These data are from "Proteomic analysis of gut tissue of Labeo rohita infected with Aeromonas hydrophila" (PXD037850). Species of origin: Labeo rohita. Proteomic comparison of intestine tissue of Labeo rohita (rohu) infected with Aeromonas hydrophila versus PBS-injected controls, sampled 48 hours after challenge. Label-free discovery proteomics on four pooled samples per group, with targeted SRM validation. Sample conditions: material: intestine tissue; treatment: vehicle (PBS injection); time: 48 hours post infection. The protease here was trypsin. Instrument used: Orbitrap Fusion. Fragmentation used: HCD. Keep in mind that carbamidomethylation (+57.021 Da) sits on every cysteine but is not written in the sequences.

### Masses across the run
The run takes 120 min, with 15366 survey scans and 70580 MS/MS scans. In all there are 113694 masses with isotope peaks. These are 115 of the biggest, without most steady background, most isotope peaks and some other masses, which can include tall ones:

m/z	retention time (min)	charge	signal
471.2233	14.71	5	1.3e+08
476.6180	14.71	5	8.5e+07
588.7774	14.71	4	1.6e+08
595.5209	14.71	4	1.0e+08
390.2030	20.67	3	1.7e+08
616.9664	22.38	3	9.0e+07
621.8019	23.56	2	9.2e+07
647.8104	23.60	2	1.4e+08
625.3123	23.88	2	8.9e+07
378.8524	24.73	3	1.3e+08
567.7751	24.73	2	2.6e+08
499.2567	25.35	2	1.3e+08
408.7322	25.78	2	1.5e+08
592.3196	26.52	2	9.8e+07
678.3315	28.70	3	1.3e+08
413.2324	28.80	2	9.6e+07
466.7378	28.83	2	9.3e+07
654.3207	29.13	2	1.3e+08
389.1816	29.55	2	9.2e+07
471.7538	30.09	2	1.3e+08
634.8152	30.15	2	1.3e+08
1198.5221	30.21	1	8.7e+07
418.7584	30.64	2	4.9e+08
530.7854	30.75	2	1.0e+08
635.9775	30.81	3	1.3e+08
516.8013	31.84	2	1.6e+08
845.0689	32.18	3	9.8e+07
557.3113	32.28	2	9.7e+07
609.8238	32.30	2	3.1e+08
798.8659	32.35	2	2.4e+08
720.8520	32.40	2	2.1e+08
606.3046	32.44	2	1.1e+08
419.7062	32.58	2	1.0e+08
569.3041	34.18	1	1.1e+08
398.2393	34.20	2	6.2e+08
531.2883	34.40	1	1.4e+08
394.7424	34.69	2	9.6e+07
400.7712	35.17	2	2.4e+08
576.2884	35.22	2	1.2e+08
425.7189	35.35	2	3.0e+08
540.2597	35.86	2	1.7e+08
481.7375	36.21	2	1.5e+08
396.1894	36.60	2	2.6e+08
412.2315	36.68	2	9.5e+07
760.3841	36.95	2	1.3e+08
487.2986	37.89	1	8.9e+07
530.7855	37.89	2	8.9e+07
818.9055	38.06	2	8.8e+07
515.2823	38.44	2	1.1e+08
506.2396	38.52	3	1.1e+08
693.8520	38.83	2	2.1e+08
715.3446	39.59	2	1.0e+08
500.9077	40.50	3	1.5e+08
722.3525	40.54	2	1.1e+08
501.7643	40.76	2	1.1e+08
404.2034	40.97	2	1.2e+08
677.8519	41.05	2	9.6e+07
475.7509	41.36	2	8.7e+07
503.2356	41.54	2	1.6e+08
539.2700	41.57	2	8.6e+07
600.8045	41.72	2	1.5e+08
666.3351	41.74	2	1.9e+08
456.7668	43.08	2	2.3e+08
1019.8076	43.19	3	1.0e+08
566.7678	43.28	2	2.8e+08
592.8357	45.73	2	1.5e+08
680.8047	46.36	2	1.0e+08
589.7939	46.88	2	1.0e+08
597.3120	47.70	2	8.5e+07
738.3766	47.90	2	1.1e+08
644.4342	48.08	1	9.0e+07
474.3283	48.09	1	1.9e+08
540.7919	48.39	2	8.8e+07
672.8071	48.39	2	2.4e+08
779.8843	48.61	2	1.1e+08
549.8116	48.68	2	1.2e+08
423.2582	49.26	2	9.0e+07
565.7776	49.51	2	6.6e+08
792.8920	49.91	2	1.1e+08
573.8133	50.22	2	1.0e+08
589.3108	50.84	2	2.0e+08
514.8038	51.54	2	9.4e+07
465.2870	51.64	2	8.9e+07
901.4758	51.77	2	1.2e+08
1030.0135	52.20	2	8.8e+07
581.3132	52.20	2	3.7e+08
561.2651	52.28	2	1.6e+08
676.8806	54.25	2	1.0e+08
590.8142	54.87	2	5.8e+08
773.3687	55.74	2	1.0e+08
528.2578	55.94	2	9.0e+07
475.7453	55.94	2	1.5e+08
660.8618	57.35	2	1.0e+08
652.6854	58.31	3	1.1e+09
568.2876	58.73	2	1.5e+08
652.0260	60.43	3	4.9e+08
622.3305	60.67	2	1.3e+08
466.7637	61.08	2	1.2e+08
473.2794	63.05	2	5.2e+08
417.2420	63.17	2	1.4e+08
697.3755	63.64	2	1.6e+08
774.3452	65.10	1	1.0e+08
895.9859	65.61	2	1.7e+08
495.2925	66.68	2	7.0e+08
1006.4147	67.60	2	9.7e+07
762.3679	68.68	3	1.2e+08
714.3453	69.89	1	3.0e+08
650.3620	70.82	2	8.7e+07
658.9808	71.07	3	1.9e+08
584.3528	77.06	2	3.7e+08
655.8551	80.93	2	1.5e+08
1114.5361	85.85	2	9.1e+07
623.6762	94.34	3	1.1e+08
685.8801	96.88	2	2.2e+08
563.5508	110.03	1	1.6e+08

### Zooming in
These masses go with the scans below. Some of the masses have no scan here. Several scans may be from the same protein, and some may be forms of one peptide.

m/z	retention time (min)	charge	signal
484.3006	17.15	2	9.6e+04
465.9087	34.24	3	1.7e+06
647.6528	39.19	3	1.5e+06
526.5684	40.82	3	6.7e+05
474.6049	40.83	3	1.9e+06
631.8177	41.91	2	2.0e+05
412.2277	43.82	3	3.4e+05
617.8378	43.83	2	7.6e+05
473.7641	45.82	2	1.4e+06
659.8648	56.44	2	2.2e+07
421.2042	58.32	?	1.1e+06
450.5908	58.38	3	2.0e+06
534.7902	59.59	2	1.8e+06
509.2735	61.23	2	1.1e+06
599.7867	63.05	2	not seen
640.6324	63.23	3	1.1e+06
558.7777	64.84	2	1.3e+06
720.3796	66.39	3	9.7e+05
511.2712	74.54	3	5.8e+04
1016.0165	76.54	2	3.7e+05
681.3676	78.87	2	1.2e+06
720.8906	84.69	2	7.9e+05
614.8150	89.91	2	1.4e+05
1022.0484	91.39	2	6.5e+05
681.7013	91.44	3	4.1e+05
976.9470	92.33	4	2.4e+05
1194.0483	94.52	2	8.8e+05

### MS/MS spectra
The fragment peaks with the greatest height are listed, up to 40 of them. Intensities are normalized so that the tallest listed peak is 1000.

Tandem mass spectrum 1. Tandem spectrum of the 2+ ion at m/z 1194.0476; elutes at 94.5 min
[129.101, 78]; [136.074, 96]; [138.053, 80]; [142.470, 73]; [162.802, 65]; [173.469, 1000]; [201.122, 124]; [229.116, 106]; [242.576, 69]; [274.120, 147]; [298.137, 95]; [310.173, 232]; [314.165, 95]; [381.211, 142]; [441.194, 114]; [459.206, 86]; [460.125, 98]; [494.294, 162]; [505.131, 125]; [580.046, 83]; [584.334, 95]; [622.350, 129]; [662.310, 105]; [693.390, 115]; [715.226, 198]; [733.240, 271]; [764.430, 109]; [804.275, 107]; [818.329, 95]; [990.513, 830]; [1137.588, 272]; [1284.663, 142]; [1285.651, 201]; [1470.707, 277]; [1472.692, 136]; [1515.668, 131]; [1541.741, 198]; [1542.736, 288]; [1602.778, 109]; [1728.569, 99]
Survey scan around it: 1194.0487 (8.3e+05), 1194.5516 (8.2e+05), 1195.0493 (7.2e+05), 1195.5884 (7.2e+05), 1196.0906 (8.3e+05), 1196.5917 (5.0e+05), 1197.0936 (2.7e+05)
Best match: LCGGDDDIAGEFFPEAAQIAYK, 99%
Peak labels:
ion	m/z
y2	310.173
y3	381.211
y4	494.294
y5	622.350
y6	693.390
y7	764.430
y9	990.513
y10	1137.588
y11	1284.663
y13	1470.707
y14	1541.741
b2	274.120
b7	733.240
y1-H2O	129.101
b7-H2O	715.226
int DI-CO	201.122
int DI	229.116
int PEA	298.137
immonium Y	136.074
y14 isotope	1542.736

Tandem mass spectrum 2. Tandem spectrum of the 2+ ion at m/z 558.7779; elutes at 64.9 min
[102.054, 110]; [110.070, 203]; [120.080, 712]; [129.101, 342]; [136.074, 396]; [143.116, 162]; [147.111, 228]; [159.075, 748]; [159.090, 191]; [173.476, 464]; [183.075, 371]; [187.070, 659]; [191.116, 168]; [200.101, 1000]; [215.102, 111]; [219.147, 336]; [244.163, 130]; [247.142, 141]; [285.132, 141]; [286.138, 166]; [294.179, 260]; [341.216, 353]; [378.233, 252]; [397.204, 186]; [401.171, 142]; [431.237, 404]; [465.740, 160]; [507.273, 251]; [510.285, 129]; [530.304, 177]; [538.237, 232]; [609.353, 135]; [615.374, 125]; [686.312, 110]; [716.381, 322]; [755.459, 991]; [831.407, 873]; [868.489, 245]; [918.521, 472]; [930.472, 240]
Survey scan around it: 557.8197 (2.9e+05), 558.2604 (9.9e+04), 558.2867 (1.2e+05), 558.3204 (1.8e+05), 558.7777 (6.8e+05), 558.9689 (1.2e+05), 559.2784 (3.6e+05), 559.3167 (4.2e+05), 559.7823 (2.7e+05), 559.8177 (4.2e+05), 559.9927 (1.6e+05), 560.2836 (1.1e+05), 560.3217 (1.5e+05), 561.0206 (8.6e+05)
Best match: DAVDWVHFK, 99%
Peak labels:
ion	m/z
y1	147.111
y2	294.179
y3	431.237
y4	530.304
y5	716.381
y6	831.407
y7	930.472
y7^2+	465.740
b2	187.070
b3	286.138
b6	686.312
y1-H2O	129.101
a2	159.075
int VD	215.102
int HF	285.132
int DWVH	538.237
immonium H	110.070
immonium F	120.080
immonium W	159.090

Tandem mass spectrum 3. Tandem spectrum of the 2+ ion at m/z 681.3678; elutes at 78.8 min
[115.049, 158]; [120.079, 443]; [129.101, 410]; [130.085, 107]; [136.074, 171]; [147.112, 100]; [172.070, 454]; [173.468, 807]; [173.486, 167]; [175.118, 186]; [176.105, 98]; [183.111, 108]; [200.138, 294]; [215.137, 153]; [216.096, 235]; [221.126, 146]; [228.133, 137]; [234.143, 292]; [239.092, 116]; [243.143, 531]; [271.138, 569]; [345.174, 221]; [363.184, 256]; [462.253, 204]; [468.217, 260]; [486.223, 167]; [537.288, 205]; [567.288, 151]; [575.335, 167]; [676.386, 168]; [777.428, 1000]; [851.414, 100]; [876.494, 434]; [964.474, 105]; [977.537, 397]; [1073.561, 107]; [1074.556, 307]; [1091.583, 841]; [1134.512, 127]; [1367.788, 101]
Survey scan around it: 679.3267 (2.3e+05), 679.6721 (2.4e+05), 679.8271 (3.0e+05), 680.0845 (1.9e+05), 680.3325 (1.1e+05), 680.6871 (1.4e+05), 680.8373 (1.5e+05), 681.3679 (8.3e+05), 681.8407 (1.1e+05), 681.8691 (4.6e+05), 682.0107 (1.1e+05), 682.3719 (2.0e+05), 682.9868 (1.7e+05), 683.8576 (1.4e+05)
Best match: (+43.01)-AGVNTVTTLVESK, 90%
Peak labels:
ion	m/z
y1	147.112
y2	234.143
y3	363.184
y4	462.253
y5	575.335
y6	676.386
y7	777.428
y8	876.494
y9	977.537
y10	1091.583
b1	115.049
b2	172.070
b3	271.138
b5	486.223
y1-H2O	129.101
y1-NH3	130.085
y3-H2O	345.174
y10-NH3	1074.556
y10-H2O^2+	537.288
b5-H2O	468.217
b6-H2O	567.288
a3	243.143
int TL	215.137
int NT	216.096

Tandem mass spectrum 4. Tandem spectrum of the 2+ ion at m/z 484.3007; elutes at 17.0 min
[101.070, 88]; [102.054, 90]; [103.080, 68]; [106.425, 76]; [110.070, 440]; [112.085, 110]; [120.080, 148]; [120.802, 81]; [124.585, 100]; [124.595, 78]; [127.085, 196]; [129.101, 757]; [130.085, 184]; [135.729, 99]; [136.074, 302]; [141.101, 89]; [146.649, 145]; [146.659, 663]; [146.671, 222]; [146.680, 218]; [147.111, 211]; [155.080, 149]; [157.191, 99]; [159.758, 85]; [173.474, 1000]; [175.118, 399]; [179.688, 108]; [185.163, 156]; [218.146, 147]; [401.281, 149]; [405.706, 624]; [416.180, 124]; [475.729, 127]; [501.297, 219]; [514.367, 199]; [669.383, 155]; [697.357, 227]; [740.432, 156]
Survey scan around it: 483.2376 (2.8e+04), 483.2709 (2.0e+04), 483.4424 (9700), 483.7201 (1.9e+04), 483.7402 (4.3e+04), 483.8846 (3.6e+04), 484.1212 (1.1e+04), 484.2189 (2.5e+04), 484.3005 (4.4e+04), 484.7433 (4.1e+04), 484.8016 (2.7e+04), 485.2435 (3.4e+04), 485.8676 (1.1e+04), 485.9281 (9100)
Best match: KVAPAPSVAK, 90%
Peak labels:
ion	m/z
y1	147.111
y2	218.146
y5	501.297
y7	669.383
y8	740.432
y1-H2O	129.101
y1-NH3	130.085

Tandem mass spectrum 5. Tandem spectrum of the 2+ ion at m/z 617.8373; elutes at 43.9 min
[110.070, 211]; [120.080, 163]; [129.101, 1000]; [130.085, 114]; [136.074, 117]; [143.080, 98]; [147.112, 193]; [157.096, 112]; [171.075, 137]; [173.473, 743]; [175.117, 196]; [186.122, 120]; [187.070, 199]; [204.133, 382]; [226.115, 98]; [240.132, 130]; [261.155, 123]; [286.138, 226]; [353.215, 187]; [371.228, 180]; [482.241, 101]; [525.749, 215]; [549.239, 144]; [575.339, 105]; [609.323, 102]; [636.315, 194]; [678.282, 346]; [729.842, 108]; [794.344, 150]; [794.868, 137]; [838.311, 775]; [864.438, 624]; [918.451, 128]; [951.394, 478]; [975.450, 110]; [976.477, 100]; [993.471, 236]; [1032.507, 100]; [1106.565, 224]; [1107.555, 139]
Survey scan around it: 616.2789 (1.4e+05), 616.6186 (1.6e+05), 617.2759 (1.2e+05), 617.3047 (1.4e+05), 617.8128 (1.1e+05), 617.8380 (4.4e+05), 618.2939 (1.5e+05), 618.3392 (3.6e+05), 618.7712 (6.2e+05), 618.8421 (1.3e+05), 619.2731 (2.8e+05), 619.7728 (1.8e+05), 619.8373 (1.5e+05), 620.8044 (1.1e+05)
Best match: KLEPDYTALGK, 99%
Peak labels:
ion	m/z
y1	147.112
y2	204.133
y8	864.438
y10	1106.565
b3	371.228
b8	918.451
y1-H2O	129.101
y1-NH3	130.085
y2-H2O	186.122
b3-H2O	353.215
precursor-NH3^2+	609.323
immonium Y	136.074
Likely interfering peptide: EGVLCEENMR, 2+, precursor 618.77. Ions: y1 175.117, b2 187.070, b3 286.138, y4 549.239, y5 678.282, y6 838.311, y7 951.394

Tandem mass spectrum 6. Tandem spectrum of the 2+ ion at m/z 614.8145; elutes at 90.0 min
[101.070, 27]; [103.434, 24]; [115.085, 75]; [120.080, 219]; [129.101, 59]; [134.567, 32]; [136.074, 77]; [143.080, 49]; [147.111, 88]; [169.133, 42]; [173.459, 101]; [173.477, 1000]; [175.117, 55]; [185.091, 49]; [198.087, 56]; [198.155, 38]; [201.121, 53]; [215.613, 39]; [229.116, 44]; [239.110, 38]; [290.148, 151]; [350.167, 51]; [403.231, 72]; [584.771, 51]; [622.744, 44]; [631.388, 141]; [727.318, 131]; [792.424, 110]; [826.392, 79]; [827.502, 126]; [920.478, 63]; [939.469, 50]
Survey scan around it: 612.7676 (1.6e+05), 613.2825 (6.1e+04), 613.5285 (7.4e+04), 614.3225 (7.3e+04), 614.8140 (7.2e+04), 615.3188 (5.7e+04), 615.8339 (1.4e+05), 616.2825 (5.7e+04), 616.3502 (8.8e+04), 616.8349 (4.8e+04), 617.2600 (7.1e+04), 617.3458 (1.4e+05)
Best match: (+43.01)-VFLVTNSDYK, 85% or anything else, 15%
Peak labels:
ion	m/z
y1	147.111
y6	727.318
y7	826.392
y8	939.469
b1	143.080
b2	290.148
b3	403.231
y1-H2O	129.101
a1	115.085
immonium F	120.080
immonium Y	136.074

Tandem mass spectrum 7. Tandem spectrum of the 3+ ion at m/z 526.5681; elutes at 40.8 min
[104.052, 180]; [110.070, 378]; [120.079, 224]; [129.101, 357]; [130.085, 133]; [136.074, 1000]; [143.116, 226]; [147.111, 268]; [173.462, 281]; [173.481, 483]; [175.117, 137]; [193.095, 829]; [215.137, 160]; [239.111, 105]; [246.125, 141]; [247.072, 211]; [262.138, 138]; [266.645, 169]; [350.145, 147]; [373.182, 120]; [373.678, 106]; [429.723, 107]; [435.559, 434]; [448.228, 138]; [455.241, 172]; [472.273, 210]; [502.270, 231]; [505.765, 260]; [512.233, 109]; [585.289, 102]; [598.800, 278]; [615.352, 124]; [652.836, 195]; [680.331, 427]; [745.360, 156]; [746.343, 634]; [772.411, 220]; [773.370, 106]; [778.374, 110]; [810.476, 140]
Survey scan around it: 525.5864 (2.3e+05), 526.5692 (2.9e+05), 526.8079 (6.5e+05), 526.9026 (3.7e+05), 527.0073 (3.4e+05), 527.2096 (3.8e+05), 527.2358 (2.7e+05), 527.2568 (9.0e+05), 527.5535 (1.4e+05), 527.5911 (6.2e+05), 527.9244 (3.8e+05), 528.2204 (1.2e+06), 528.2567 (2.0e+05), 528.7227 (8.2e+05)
Best match: MDATANDIPHDSYK, 90%
Peak labels:
ion	m/z
y1	147.111
y4	512.233
y6	746.343
y6^2+	373.678
b2	247.072
y1-H2O	129.101
y1-NH3	130.085
int PHD	350.145
immonium M	104.052
immonium H	110.070
immonium Y	136.074

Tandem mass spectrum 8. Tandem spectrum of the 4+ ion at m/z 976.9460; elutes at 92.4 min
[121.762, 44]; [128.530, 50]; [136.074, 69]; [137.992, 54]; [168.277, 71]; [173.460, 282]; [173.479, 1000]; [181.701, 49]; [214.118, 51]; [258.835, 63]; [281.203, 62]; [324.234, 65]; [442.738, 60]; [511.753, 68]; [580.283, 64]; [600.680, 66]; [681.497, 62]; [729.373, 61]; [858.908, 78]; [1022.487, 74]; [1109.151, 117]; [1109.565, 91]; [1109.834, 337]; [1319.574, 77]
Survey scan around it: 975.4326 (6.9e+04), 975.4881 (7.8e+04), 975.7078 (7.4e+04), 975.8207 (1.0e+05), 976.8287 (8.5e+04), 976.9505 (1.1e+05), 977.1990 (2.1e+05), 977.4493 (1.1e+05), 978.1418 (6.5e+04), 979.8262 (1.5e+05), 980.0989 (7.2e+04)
Best match: none found

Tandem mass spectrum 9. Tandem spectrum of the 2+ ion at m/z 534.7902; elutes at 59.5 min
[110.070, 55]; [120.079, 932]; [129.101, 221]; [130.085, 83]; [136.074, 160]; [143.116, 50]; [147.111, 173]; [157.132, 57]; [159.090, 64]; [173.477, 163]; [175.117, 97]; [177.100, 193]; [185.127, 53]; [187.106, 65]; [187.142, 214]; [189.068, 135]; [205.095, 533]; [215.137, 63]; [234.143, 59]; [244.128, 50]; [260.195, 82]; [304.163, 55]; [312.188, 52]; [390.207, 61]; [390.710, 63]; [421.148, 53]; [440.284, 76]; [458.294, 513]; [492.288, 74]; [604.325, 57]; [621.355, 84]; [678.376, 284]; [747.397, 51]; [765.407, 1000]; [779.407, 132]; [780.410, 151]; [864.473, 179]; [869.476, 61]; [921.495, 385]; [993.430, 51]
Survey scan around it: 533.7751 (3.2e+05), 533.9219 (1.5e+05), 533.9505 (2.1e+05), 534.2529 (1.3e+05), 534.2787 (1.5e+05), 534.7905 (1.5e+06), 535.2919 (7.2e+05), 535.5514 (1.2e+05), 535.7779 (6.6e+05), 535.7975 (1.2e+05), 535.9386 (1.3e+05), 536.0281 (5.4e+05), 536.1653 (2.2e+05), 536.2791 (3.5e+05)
Best match: FGVSGYPTLK, 99%
Peak labels:
ion	m/z
y1	147.111
y2	260.195
y4	458.294
y5	621.355
y6	678.376
y7	765.407
y8	864.473
y9	921.495
b2	205.095
b3	304.163
y1-H2O	129.101
y1-NH3	130.085
y4-H2O	440.284
y5-NH3	604.325
y7-H2O	747.397
a2	177.100
int VS	187.106
int TL-CO	187.142
int TL	215.137
int GVS	244.128
int PTL	312.188
immonium F	120.079
immonium Y	136.074

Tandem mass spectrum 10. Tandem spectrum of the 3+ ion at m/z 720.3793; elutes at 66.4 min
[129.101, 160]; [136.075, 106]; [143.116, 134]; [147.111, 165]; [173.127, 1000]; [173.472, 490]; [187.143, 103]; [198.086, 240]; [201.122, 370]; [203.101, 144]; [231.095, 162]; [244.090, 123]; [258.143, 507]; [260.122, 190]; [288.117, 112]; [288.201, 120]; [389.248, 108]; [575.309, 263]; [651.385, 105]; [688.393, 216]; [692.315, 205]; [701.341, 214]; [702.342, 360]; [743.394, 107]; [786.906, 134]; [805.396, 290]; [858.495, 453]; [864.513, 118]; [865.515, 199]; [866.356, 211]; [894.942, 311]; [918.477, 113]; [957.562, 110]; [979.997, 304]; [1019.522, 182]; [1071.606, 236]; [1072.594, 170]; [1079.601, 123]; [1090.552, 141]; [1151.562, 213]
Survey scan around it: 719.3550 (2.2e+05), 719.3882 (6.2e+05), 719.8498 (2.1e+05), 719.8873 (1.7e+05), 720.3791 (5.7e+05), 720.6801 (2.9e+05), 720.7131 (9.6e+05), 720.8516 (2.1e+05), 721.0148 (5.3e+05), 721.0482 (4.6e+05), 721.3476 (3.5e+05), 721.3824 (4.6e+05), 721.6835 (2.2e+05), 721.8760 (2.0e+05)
Best match: SLGLSESGEEVNVGILGEGGKK, 99%
Peak labels:
ion	m/z
y1	147.111
y4	389.248
y6	575.309
y7	688.393
y9	858.495
y10	957.562
y11	1071.606
y15^2+	743.394
y16^2+	786.906
y18^2+	894.942
y20^2+	979.997
b2	201.122
b3	258.143
y1-H2O	129.101
a2	173.127
int GEG	244.090

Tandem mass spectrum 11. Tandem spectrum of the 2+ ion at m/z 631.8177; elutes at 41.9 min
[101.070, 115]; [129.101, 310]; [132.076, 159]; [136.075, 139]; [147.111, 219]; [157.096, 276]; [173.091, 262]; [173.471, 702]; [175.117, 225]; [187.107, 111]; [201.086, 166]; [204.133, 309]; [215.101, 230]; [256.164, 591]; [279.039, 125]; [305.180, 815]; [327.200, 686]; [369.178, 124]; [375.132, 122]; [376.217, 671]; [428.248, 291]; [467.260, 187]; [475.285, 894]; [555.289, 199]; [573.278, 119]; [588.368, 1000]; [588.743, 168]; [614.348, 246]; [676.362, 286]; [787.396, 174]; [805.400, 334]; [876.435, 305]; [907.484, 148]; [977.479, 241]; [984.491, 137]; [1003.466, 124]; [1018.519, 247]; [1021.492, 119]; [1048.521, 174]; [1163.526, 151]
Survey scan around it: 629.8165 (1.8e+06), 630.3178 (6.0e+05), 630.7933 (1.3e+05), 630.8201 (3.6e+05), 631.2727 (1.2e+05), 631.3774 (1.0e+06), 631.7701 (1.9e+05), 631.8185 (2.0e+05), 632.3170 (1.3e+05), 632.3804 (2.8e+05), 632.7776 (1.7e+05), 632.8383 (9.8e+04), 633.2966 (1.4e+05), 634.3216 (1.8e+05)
Best match: VDATAESELATR, 99%
Peak labels:
ion	m/z
y1	175.117
y6	676.362
y7	805.400
y8	876.435
y9	977.479
y10	1048.521
b2	215.101
y7-H2O	787.396
y11-H2O^2+	573.278
b4-H2O	369.178
a2	187.107

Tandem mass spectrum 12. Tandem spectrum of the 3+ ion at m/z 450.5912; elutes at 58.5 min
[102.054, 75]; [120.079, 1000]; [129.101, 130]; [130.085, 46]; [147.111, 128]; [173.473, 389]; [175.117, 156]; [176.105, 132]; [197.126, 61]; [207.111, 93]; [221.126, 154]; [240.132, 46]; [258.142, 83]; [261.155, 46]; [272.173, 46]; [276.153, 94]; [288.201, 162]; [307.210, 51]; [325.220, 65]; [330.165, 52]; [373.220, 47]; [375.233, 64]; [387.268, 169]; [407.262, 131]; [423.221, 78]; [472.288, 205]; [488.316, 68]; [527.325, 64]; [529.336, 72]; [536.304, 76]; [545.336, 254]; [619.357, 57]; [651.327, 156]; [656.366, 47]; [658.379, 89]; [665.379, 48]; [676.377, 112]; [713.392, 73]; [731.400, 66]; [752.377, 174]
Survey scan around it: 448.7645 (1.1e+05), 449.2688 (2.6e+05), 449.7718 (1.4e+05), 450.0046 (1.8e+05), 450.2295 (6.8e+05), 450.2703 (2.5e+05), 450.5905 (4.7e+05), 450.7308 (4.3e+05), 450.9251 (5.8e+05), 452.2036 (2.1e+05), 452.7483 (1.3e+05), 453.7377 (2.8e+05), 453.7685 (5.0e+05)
Best match: KPVFFGEGTVLR, 99%
Peak labels:
ion	m/z
y1	175.117
y2	288.201
y3	387.268
y4	488.316
y5	545.336
y7	731.400
b3	325.220
b4	472.288
b5	619.357
b6	676.377
y5-H2O	527.325
y6-H2O	656.366
y7-H2O	713.392
b3-H2O	307.210
int PV	197.126
int GTV-H2O	240.132
int GTV	258.142
immonium E	102.054
immonium F	120.079

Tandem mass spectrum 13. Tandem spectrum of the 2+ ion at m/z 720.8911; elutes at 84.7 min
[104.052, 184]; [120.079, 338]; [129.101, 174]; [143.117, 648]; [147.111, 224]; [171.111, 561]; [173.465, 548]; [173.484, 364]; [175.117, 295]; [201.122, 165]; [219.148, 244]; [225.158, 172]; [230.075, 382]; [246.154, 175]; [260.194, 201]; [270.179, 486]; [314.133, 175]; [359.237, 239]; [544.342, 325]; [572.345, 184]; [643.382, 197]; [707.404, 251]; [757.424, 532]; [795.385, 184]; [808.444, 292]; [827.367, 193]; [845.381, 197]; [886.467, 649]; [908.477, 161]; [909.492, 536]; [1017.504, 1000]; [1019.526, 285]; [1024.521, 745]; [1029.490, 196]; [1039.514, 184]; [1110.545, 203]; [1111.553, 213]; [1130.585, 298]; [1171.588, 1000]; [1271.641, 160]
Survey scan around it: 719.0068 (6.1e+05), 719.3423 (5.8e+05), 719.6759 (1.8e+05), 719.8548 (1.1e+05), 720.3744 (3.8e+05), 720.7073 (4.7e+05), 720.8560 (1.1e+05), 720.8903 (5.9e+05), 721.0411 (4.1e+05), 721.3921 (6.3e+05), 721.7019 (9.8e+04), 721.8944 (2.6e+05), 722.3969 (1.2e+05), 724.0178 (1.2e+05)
Best match: GLVFDTTYGNLLK, 99%
Peak labels:
ion	m/z
y1	147.111
y2	260.194
y5	544.342
y6	707.404
y7	808.444
y8	909.492
y9	1024.521
y10	1171.588
b2	171.111
b3	270.179
y1-H2O	129.101
a2	143.117
immonium F	120.079

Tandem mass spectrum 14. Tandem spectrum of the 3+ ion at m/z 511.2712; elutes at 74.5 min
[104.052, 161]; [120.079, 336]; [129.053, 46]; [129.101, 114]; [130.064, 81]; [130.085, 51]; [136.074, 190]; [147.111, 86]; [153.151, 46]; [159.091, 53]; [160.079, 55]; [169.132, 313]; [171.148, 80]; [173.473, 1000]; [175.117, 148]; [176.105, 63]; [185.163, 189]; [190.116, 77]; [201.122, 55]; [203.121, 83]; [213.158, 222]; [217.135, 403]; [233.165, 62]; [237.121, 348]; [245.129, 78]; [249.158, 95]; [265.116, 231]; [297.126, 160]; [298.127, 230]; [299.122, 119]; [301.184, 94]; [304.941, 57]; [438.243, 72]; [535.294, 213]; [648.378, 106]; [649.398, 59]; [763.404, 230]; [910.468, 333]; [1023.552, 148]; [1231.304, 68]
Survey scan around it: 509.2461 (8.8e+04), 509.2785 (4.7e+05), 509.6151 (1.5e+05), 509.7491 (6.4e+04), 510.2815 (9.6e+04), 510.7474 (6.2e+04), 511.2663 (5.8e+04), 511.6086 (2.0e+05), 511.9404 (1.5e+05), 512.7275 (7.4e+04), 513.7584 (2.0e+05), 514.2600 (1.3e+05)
Best match: IMTYLFDLPHGPK, 99%
Peak labels:
ion	m/z
y1	147.111
y3	301.184
y4	438.243
y5	535.294
y6	648.378
y7	763.404
y8	910.468
y9	1023.552
b2	245.129
y1-H2O	129.101
y1-NH3	130.085
a2	217.135
immonium M	104.052
immonium F	120.079
immonium Y	136.074

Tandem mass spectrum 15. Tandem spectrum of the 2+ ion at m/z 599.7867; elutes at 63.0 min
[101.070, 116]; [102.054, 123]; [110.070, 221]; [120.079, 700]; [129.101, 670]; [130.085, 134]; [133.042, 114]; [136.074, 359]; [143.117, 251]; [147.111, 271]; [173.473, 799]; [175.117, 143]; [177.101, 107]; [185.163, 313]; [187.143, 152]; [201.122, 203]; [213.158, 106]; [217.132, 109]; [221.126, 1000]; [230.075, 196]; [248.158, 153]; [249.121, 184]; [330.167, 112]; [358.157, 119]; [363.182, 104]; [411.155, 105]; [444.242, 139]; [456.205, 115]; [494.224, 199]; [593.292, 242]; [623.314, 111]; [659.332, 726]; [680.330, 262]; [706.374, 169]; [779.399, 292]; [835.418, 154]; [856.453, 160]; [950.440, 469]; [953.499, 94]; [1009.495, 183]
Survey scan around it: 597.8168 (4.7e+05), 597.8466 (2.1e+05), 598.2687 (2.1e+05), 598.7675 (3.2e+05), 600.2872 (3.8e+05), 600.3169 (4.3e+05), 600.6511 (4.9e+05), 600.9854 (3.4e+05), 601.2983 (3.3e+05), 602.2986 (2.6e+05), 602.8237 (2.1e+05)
Best match: TFDEIVMDTK, 99%
Peak labels:
ion	m/z
y1	147.111
y2	248.158
y3	363.182
y4	494.224
y5	593.292
y6	706.374
y7	835.418
y8	950.440
b2	249.121
y1-H2O	129.101
y1-NH3	130.085
a2	221.126
int DEI	358.157
immonium E	102.054
immonium F	120.079
Likely interfering peptide: DGHTIVGVFTIPDKDGK, 3+, precursor 600.32. Ions: b4 411.155, y6 659.332, b7 680.330, b8 779.399

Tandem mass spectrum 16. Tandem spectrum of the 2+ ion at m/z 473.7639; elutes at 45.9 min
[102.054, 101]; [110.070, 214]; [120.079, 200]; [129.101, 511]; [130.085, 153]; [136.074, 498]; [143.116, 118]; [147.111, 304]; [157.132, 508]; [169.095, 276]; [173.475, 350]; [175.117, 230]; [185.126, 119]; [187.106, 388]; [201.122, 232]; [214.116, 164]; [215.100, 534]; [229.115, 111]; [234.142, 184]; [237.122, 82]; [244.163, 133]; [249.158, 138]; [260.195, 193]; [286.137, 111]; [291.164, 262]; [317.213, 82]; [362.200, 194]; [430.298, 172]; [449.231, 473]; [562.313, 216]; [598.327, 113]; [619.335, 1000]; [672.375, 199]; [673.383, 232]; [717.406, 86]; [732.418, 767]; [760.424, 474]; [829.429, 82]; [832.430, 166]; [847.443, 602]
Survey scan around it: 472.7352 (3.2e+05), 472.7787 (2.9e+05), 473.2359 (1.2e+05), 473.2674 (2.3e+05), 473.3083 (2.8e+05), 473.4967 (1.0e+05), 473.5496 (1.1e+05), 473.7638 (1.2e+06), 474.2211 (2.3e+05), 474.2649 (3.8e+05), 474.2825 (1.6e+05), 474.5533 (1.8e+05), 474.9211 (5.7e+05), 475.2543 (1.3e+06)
Best match: VDLGLSAGSK, 99%
Peak labels:
ion	m/z
y1	147.111
y2	234.142
y3	291.164
y4	362.200
y5	449.231
y6	562.313
y7	619.335
y8	732.418
y9	847.443
b2	215.100
y1-H2O	129.101
y1-NH3	130.085
y9-H2O	829.429
a2	187.106
int LS	201.122
int DL	229.115
int DLG	286.137

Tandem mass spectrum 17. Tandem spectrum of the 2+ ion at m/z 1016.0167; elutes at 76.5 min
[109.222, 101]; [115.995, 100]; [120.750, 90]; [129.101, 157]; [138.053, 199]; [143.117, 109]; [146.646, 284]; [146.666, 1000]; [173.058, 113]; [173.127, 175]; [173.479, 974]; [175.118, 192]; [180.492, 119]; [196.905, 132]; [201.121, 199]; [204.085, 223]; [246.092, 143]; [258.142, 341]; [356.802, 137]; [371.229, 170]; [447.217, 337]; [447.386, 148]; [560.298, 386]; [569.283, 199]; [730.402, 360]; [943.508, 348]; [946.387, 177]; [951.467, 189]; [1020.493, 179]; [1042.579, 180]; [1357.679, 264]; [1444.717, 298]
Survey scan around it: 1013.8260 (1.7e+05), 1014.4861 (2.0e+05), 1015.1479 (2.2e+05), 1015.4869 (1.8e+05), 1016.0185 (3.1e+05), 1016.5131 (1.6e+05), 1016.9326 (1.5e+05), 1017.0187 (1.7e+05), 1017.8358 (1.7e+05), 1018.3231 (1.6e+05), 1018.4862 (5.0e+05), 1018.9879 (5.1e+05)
Compared with scan 10, this peptide measures about 128.10 Da lighter. Shared peaks include that scan's b2 and b3. Shifted by that mass: that scan's y6 to 447.217 (y5 here), y7 to 560.298 (y6 here), y9 to 730.402 (y8 here), y11 to 943.508 (y10 here).
Best match: SLGLSESGEEVNVGILGEGGK, 99%
Peak labels:
ion	m/z
y5	447.217
y6	560.298
y8	730.402
y10	943.508
y11	1042.579
y14	1357.679
y15	1444.717
b2	201.121
b3	258.142
b4	371.229
y1-H2O	129.101
b6-H2O	569.283
a2	173.127

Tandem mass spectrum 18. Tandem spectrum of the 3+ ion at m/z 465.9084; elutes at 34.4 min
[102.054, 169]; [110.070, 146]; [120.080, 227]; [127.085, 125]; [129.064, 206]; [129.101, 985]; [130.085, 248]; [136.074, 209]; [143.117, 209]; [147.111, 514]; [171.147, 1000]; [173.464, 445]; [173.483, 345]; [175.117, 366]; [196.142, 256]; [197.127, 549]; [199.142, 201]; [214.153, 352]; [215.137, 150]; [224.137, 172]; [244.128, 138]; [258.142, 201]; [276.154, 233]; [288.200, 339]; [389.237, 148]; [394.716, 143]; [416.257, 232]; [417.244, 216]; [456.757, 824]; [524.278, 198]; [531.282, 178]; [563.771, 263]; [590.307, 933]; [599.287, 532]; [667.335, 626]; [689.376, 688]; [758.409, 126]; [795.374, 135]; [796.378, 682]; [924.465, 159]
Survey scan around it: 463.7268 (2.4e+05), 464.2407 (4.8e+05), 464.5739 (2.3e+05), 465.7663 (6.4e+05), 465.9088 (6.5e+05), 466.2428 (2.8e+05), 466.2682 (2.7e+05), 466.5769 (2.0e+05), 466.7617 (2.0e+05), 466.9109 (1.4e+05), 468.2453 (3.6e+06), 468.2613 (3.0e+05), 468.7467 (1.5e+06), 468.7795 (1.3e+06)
Best match: VVASDKESYELR, 99%
Peak labels:
ion	m/z
y1	175.117
y2	288.200
y3	417.244
y5	667.335
y6	796.378
y7	924.465
y9^2+	563.771
y10^2+	599.287
b2	199.142
a2	171.147
int VAS	258.142
immonium E	102.054
immonium Y	136.074

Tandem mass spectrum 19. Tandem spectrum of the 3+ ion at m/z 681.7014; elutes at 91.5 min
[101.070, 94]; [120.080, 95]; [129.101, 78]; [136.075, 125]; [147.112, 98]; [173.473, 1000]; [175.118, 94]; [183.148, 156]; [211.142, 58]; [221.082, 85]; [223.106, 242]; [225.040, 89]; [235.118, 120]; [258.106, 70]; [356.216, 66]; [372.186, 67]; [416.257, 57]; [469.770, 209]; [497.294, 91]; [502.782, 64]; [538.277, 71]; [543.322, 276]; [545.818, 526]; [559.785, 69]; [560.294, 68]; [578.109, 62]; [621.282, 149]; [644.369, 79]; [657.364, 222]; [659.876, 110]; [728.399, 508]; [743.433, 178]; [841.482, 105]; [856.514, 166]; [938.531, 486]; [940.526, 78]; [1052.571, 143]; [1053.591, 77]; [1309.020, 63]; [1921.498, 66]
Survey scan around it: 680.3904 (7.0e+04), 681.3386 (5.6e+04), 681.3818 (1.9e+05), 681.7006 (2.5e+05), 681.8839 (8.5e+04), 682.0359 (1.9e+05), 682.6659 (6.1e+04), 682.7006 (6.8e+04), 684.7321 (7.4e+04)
Best match: SYQELIASVNPIANPLASR, 90%
Peak labels:
ion	m/z
y1	175.118
y5	543.322
y6	657.364
y7	728.399
y8	841.482
y9	938.531
y9^2+	469.770
y10	1052.571
b5	621.282
a2	223.106
int ELI	356.216
int ASVN	372.186
immonium Q	101.070
immonium Y	136.075

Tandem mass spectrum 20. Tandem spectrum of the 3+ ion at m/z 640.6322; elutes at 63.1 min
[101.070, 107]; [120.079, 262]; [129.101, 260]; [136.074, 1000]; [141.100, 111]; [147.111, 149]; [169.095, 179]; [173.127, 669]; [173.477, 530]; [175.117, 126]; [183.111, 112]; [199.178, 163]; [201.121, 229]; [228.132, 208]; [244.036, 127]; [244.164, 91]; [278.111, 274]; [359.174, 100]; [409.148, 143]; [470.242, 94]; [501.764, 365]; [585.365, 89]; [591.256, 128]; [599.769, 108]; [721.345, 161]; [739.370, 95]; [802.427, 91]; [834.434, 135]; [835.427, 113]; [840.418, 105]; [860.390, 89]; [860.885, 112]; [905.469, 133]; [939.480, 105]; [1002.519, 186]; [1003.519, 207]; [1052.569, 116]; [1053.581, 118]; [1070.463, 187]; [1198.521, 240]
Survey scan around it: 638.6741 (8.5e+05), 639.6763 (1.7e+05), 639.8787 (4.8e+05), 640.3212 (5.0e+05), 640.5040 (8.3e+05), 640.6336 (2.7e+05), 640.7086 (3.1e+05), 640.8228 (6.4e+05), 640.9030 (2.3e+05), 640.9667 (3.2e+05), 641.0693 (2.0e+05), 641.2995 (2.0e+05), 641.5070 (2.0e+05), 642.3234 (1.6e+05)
Best match: SLYNMIQDDTSGEYKR, 90%
Peak labels:
ion	m/z
y1	175.117
y6	739.370
y7	840.418
y9	1070.463
y10	1198.521
y10^2+	599.769
y14^2+	860.390
b2	201.121
y6-H2O	721.345
b2-H2O	183.111
b5-H2O	591.256
a2	173.127
int NMI	359.174
int YNM	409.148
immonium Q	101.070
immonium Y	136.074
y14^2+ isotope	860.885
Likely interfering peptide: GGYPALTEVMNK, 2+, precursor 640.32. Ions: y1 147.111, b3 278.111, y7 834.434, y8 905.469, y9 1002.519

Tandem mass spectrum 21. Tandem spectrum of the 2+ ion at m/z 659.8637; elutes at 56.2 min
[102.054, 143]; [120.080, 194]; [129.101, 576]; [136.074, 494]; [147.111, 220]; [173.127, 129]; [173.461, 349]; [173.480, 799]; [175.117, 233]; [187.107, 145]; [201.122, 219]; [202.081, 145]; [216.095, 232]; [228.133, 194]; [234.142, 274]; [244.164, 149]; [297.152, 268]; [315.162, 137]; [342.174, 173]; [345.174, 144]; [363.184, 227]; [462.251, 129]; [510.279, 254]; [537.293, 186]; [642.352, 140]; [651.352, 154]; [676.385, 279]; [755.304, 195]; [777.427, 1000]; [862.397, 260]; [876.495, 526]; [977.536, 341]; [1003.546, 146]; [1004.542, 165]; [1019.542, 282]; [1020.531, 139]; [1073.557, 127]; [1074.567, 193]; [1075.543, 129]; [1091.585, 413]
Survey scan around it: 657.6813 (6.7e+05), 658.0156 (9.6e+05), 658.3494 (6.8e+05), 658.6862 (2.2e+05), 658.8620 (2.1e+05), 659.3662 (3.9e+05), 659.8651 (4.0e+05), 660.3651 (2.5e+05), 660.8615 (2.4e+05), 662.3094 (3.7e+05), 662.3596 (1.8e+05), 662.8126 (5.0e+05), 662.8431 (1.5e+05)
Relative to scan 3, the neutral mass is about 43.01 Da lighter. The peaks in common include scan 3's y2, y3, y4, y6, y7, y8, y9 and y10. Moved by the same mass: that scan's b3 to 228.133.
Best match: AGVNTVTTLVESK, 99%
Peak labels:
ion	m/z
y1	147.111
y2	234.142
y3	363.184
y4	462.251
y6	676.385
y7	777.427
y8	876.495
y9	977.536
y10	1091.585
b3	228.133
b4	342.174
y1-H2O	129.101
y3-H2O	345.174
y10-NH3	1074.567
y10-H2O^2+	537.293
int TV-CO	173.127
int TV	201.122
int NT	216.095
int VNT-H2O	297.152
int VNT	315.162
immonium E	102.054

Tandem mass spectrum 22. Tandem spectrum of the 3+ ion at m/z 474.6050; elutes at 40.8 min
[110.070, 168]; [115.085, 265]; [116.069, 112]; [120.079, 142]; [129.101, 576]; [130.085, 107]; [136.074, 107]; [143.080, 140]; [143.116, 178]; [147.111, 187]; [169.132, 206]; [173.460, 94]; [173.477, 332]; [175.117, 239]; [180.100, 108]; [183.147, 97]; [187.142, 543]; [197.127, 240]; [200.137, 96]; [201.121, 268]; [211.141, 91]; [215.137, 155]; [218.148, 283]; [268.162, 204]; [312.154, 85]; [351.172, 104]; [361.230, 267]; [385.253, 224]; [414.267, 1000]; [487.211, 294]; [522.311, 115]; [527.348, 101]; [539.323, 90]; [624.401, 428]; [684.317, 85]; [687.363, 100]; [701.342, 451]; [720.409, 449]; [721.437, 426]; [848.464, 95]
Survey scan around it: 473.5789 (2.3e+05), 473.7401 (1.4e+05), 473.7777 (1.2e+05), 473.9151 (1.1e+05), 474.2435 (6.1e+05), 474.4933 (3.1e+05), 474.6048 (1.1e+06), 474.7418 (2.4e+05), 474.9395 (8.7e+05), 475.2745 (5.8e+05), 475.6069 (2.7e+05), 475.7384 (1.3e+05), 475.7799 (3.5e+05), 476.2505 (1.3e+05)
Best match: TLKENDPPIPVAK, 99%
Peak labels:
ion	m/z
y1	147.111
y2	218.148
y4	414.267
y5	527.348
y6	624.401
y7^2+	361.230
b2	215.137
b6	701.342
b6^2+	351.172
y1-H2O	129.101
y1-NH3	130.085
y2-H2O	200.137
y2-NH3	201.121
b2-H2O	197.127
b6-NH3	684.317
a2	187.142
int PI-CO	183.147
int PI	211.141
int PVA	268.162
int KEND	487.211

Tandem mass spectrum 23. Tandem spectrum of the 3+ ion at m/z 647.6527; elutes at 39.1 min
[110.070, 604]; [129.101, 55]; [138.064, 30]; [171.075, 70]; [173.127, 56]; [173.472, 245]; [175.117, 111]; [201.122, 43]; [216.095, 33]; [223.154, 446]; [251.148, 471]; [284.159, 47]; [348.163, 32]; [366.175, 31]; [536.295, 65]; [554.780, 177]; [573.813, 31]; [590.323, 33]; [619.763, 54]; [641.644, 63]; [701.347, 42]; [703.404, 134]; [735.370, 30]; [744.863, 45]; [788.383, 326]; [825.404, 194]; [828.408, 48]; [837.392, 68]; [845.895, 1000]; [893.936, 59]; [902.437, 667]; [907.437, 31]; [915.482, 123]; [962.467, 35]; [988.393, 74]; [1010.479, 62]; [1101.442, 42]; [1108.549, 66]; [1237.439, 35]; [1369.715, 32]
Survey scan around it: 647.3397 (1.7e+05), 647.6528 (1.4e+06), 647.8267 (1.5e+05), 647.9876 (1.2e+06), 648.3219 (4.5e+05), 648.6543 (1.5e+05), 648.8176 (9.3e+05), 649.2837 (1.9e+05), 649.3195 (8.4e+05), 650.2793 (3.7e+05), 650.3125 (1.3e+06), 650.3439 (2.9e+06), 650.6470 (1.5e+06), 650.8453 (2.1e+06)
Best match: HLDSSSNERPDISSLQR, 99%
Peak labels:
ion	m/z
y1	175.117
y5	590.323
y6	703.404
y8	915.482
y9^2+	536.295
y12^2+	701.347
y13^2+	744.863
y14^2+	788.383
y15^2+	845.895
y16^2+	902.437
b2	251.148
b3	366.175
b11^2+	619.763
b3-H2O	348.163
a2	223.154
precursor-H2O^3+	641.644
int IS-CO	173.127
int IS	201.122
immonium H	110.070

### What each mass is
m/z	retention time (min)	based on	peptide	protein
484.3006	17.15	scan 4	KVAPAPSVAK	60S ribosomal protein L7a (A0A498LPH1)
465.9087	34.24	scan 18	VVASDKESYELR	60S ribosomal protein L22-like 1 (A0ABQ8LFD9)
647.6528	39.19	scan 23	HLDSSSNERPDISSLQR	Cytosolic purine 5'-nucleotidase (A0ABQ8M4Q0)
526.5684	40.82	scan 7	MDATANDIPHDSYK	Protein disulfide-isomerase (A0A498LFD6)
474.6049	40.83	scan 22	TLKENDPPIPVAK	Protein disulfide-isomerase (A0A498LFD6)
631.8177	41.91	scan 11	VDATAESELATR	Protein disulfide-isomerase (A0A498LFD6)
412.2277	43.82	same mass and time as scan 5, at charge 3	KLEPDYTALGK	Protein disulfide-isomerase (A0A498LFD6)
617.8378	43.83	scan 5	KLEPDYTALGK	Protein disulfide-isomerase (A0A498LFD6)
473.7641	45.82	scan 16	VDLGLSAGSK	H/ACA ribonucleoprotein complex subunit 2 (A0A498LPL2)
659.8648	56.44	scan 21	AGVNTVTTLVESK	60S ribosomal protein L7a (A0A498LPH1)
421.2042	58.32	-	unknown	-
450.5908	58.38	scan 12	KPVFFGEGTVLR	Cytosolic purine 5'-nucleotidase (A0ABQ8M4Q0)
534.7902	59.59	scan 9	FGVSGYPTLK	Protein disulfide-isomerase (A0A498LFD6)
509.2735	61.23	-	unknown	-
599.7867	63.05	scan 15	TFDEIVMDTK	Protein disulfide-isomerase (A0A498LFD6)
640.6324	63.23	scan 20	SLYNMIQDDTSGEYKR	Annexin (A0ABQ8M294)
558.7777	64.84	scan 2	DAVDWVHFK	Cytosolic purine 5'-nucleotidase (A0ABQ8M4Q0)
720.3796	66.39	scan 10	SLGLSESGEEVNVGILGEGGKK	Protein disulfide-isomerase (A0A498LFD6)
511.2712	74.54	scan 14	IMTYLFDLPHGPK	Cytosolic purine 5'-nucleotidase (A0ABQ8M4Q0)
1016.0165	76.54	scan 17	SLGLSESGEEVNVGILGEGGK	Protein disulfide-isomerase (A0A498LFD6)
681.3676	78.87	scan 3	(+43.01)-AGVNTVTTLVESK	60S ribosomal protein L7a (A0A498LPH1)
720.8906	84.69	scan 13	GLVFDTTYGNLLK	Cytosolic purine 5'-nucleotidase (A0ABQ8M4Q0)
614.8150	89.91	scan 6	(+43.01)-VFLVTNSDYK	Cytosolic purine 5'-nucleotidase (A0ABQ8M4Q0)
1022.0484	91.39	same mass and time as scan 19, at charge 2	SYQELIASVNPIANPLASR	H/ACA ribonucleoprotein complex subunit 2 (A0A498LPL2)
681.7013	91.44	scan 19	SYQELIASVNPIANPLASR	H/ACA ribonucleoprotein complex subunit 2 (A0A498LPL2)
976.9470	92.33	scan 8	unknown	-
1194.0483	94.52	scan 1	LCGGDDDIAGEFFPEAAQIAYK	Annexin (A0ABQ8M294)

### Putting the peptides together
- Scans 1 and 20: 2 peptides of Annexin (H4Q32_021080, A0ABQ8M294). These scans cover residues 295-310 and 315-336 of its 592 residues.
- Scans 2, 6, 12, 13, 14 and 23: 6 peptides of Cytosolic purine 5'-nucleotidase (H4Q32_009274, A0ABQ8M4Q0). These scans cover residues 99-111, 203-211, 245-254, 259-271, 292-303 and 405-421 of its 564 residues.
- Scans 3, 4 and 21: 2 peptides of 60S ribosomal protein L7a (ROHU_030687, A0A498LPH1). These scans cover residues 11-20 and 138-150 of its 266 residues.
- Scans 5, 7, 9, 10, 11, 15, 17 and 22: 8 peptides of Protein disulfide-isomerase (ROHU_013100, A0A498LFD6). These scans cover residues 2216-2228, 2344-2365, 2573-2594, 2643-2652, 2669-2679 and 2692-2705 of its 2754 residues.
- Scans 16 and 19: 2 peptides of H/ACA ribonucleoprotein complex subunit 2 (ROHU_012010, A0A498LPL2). These scans cover residues 20-38 and 109-118 of its 150 residues.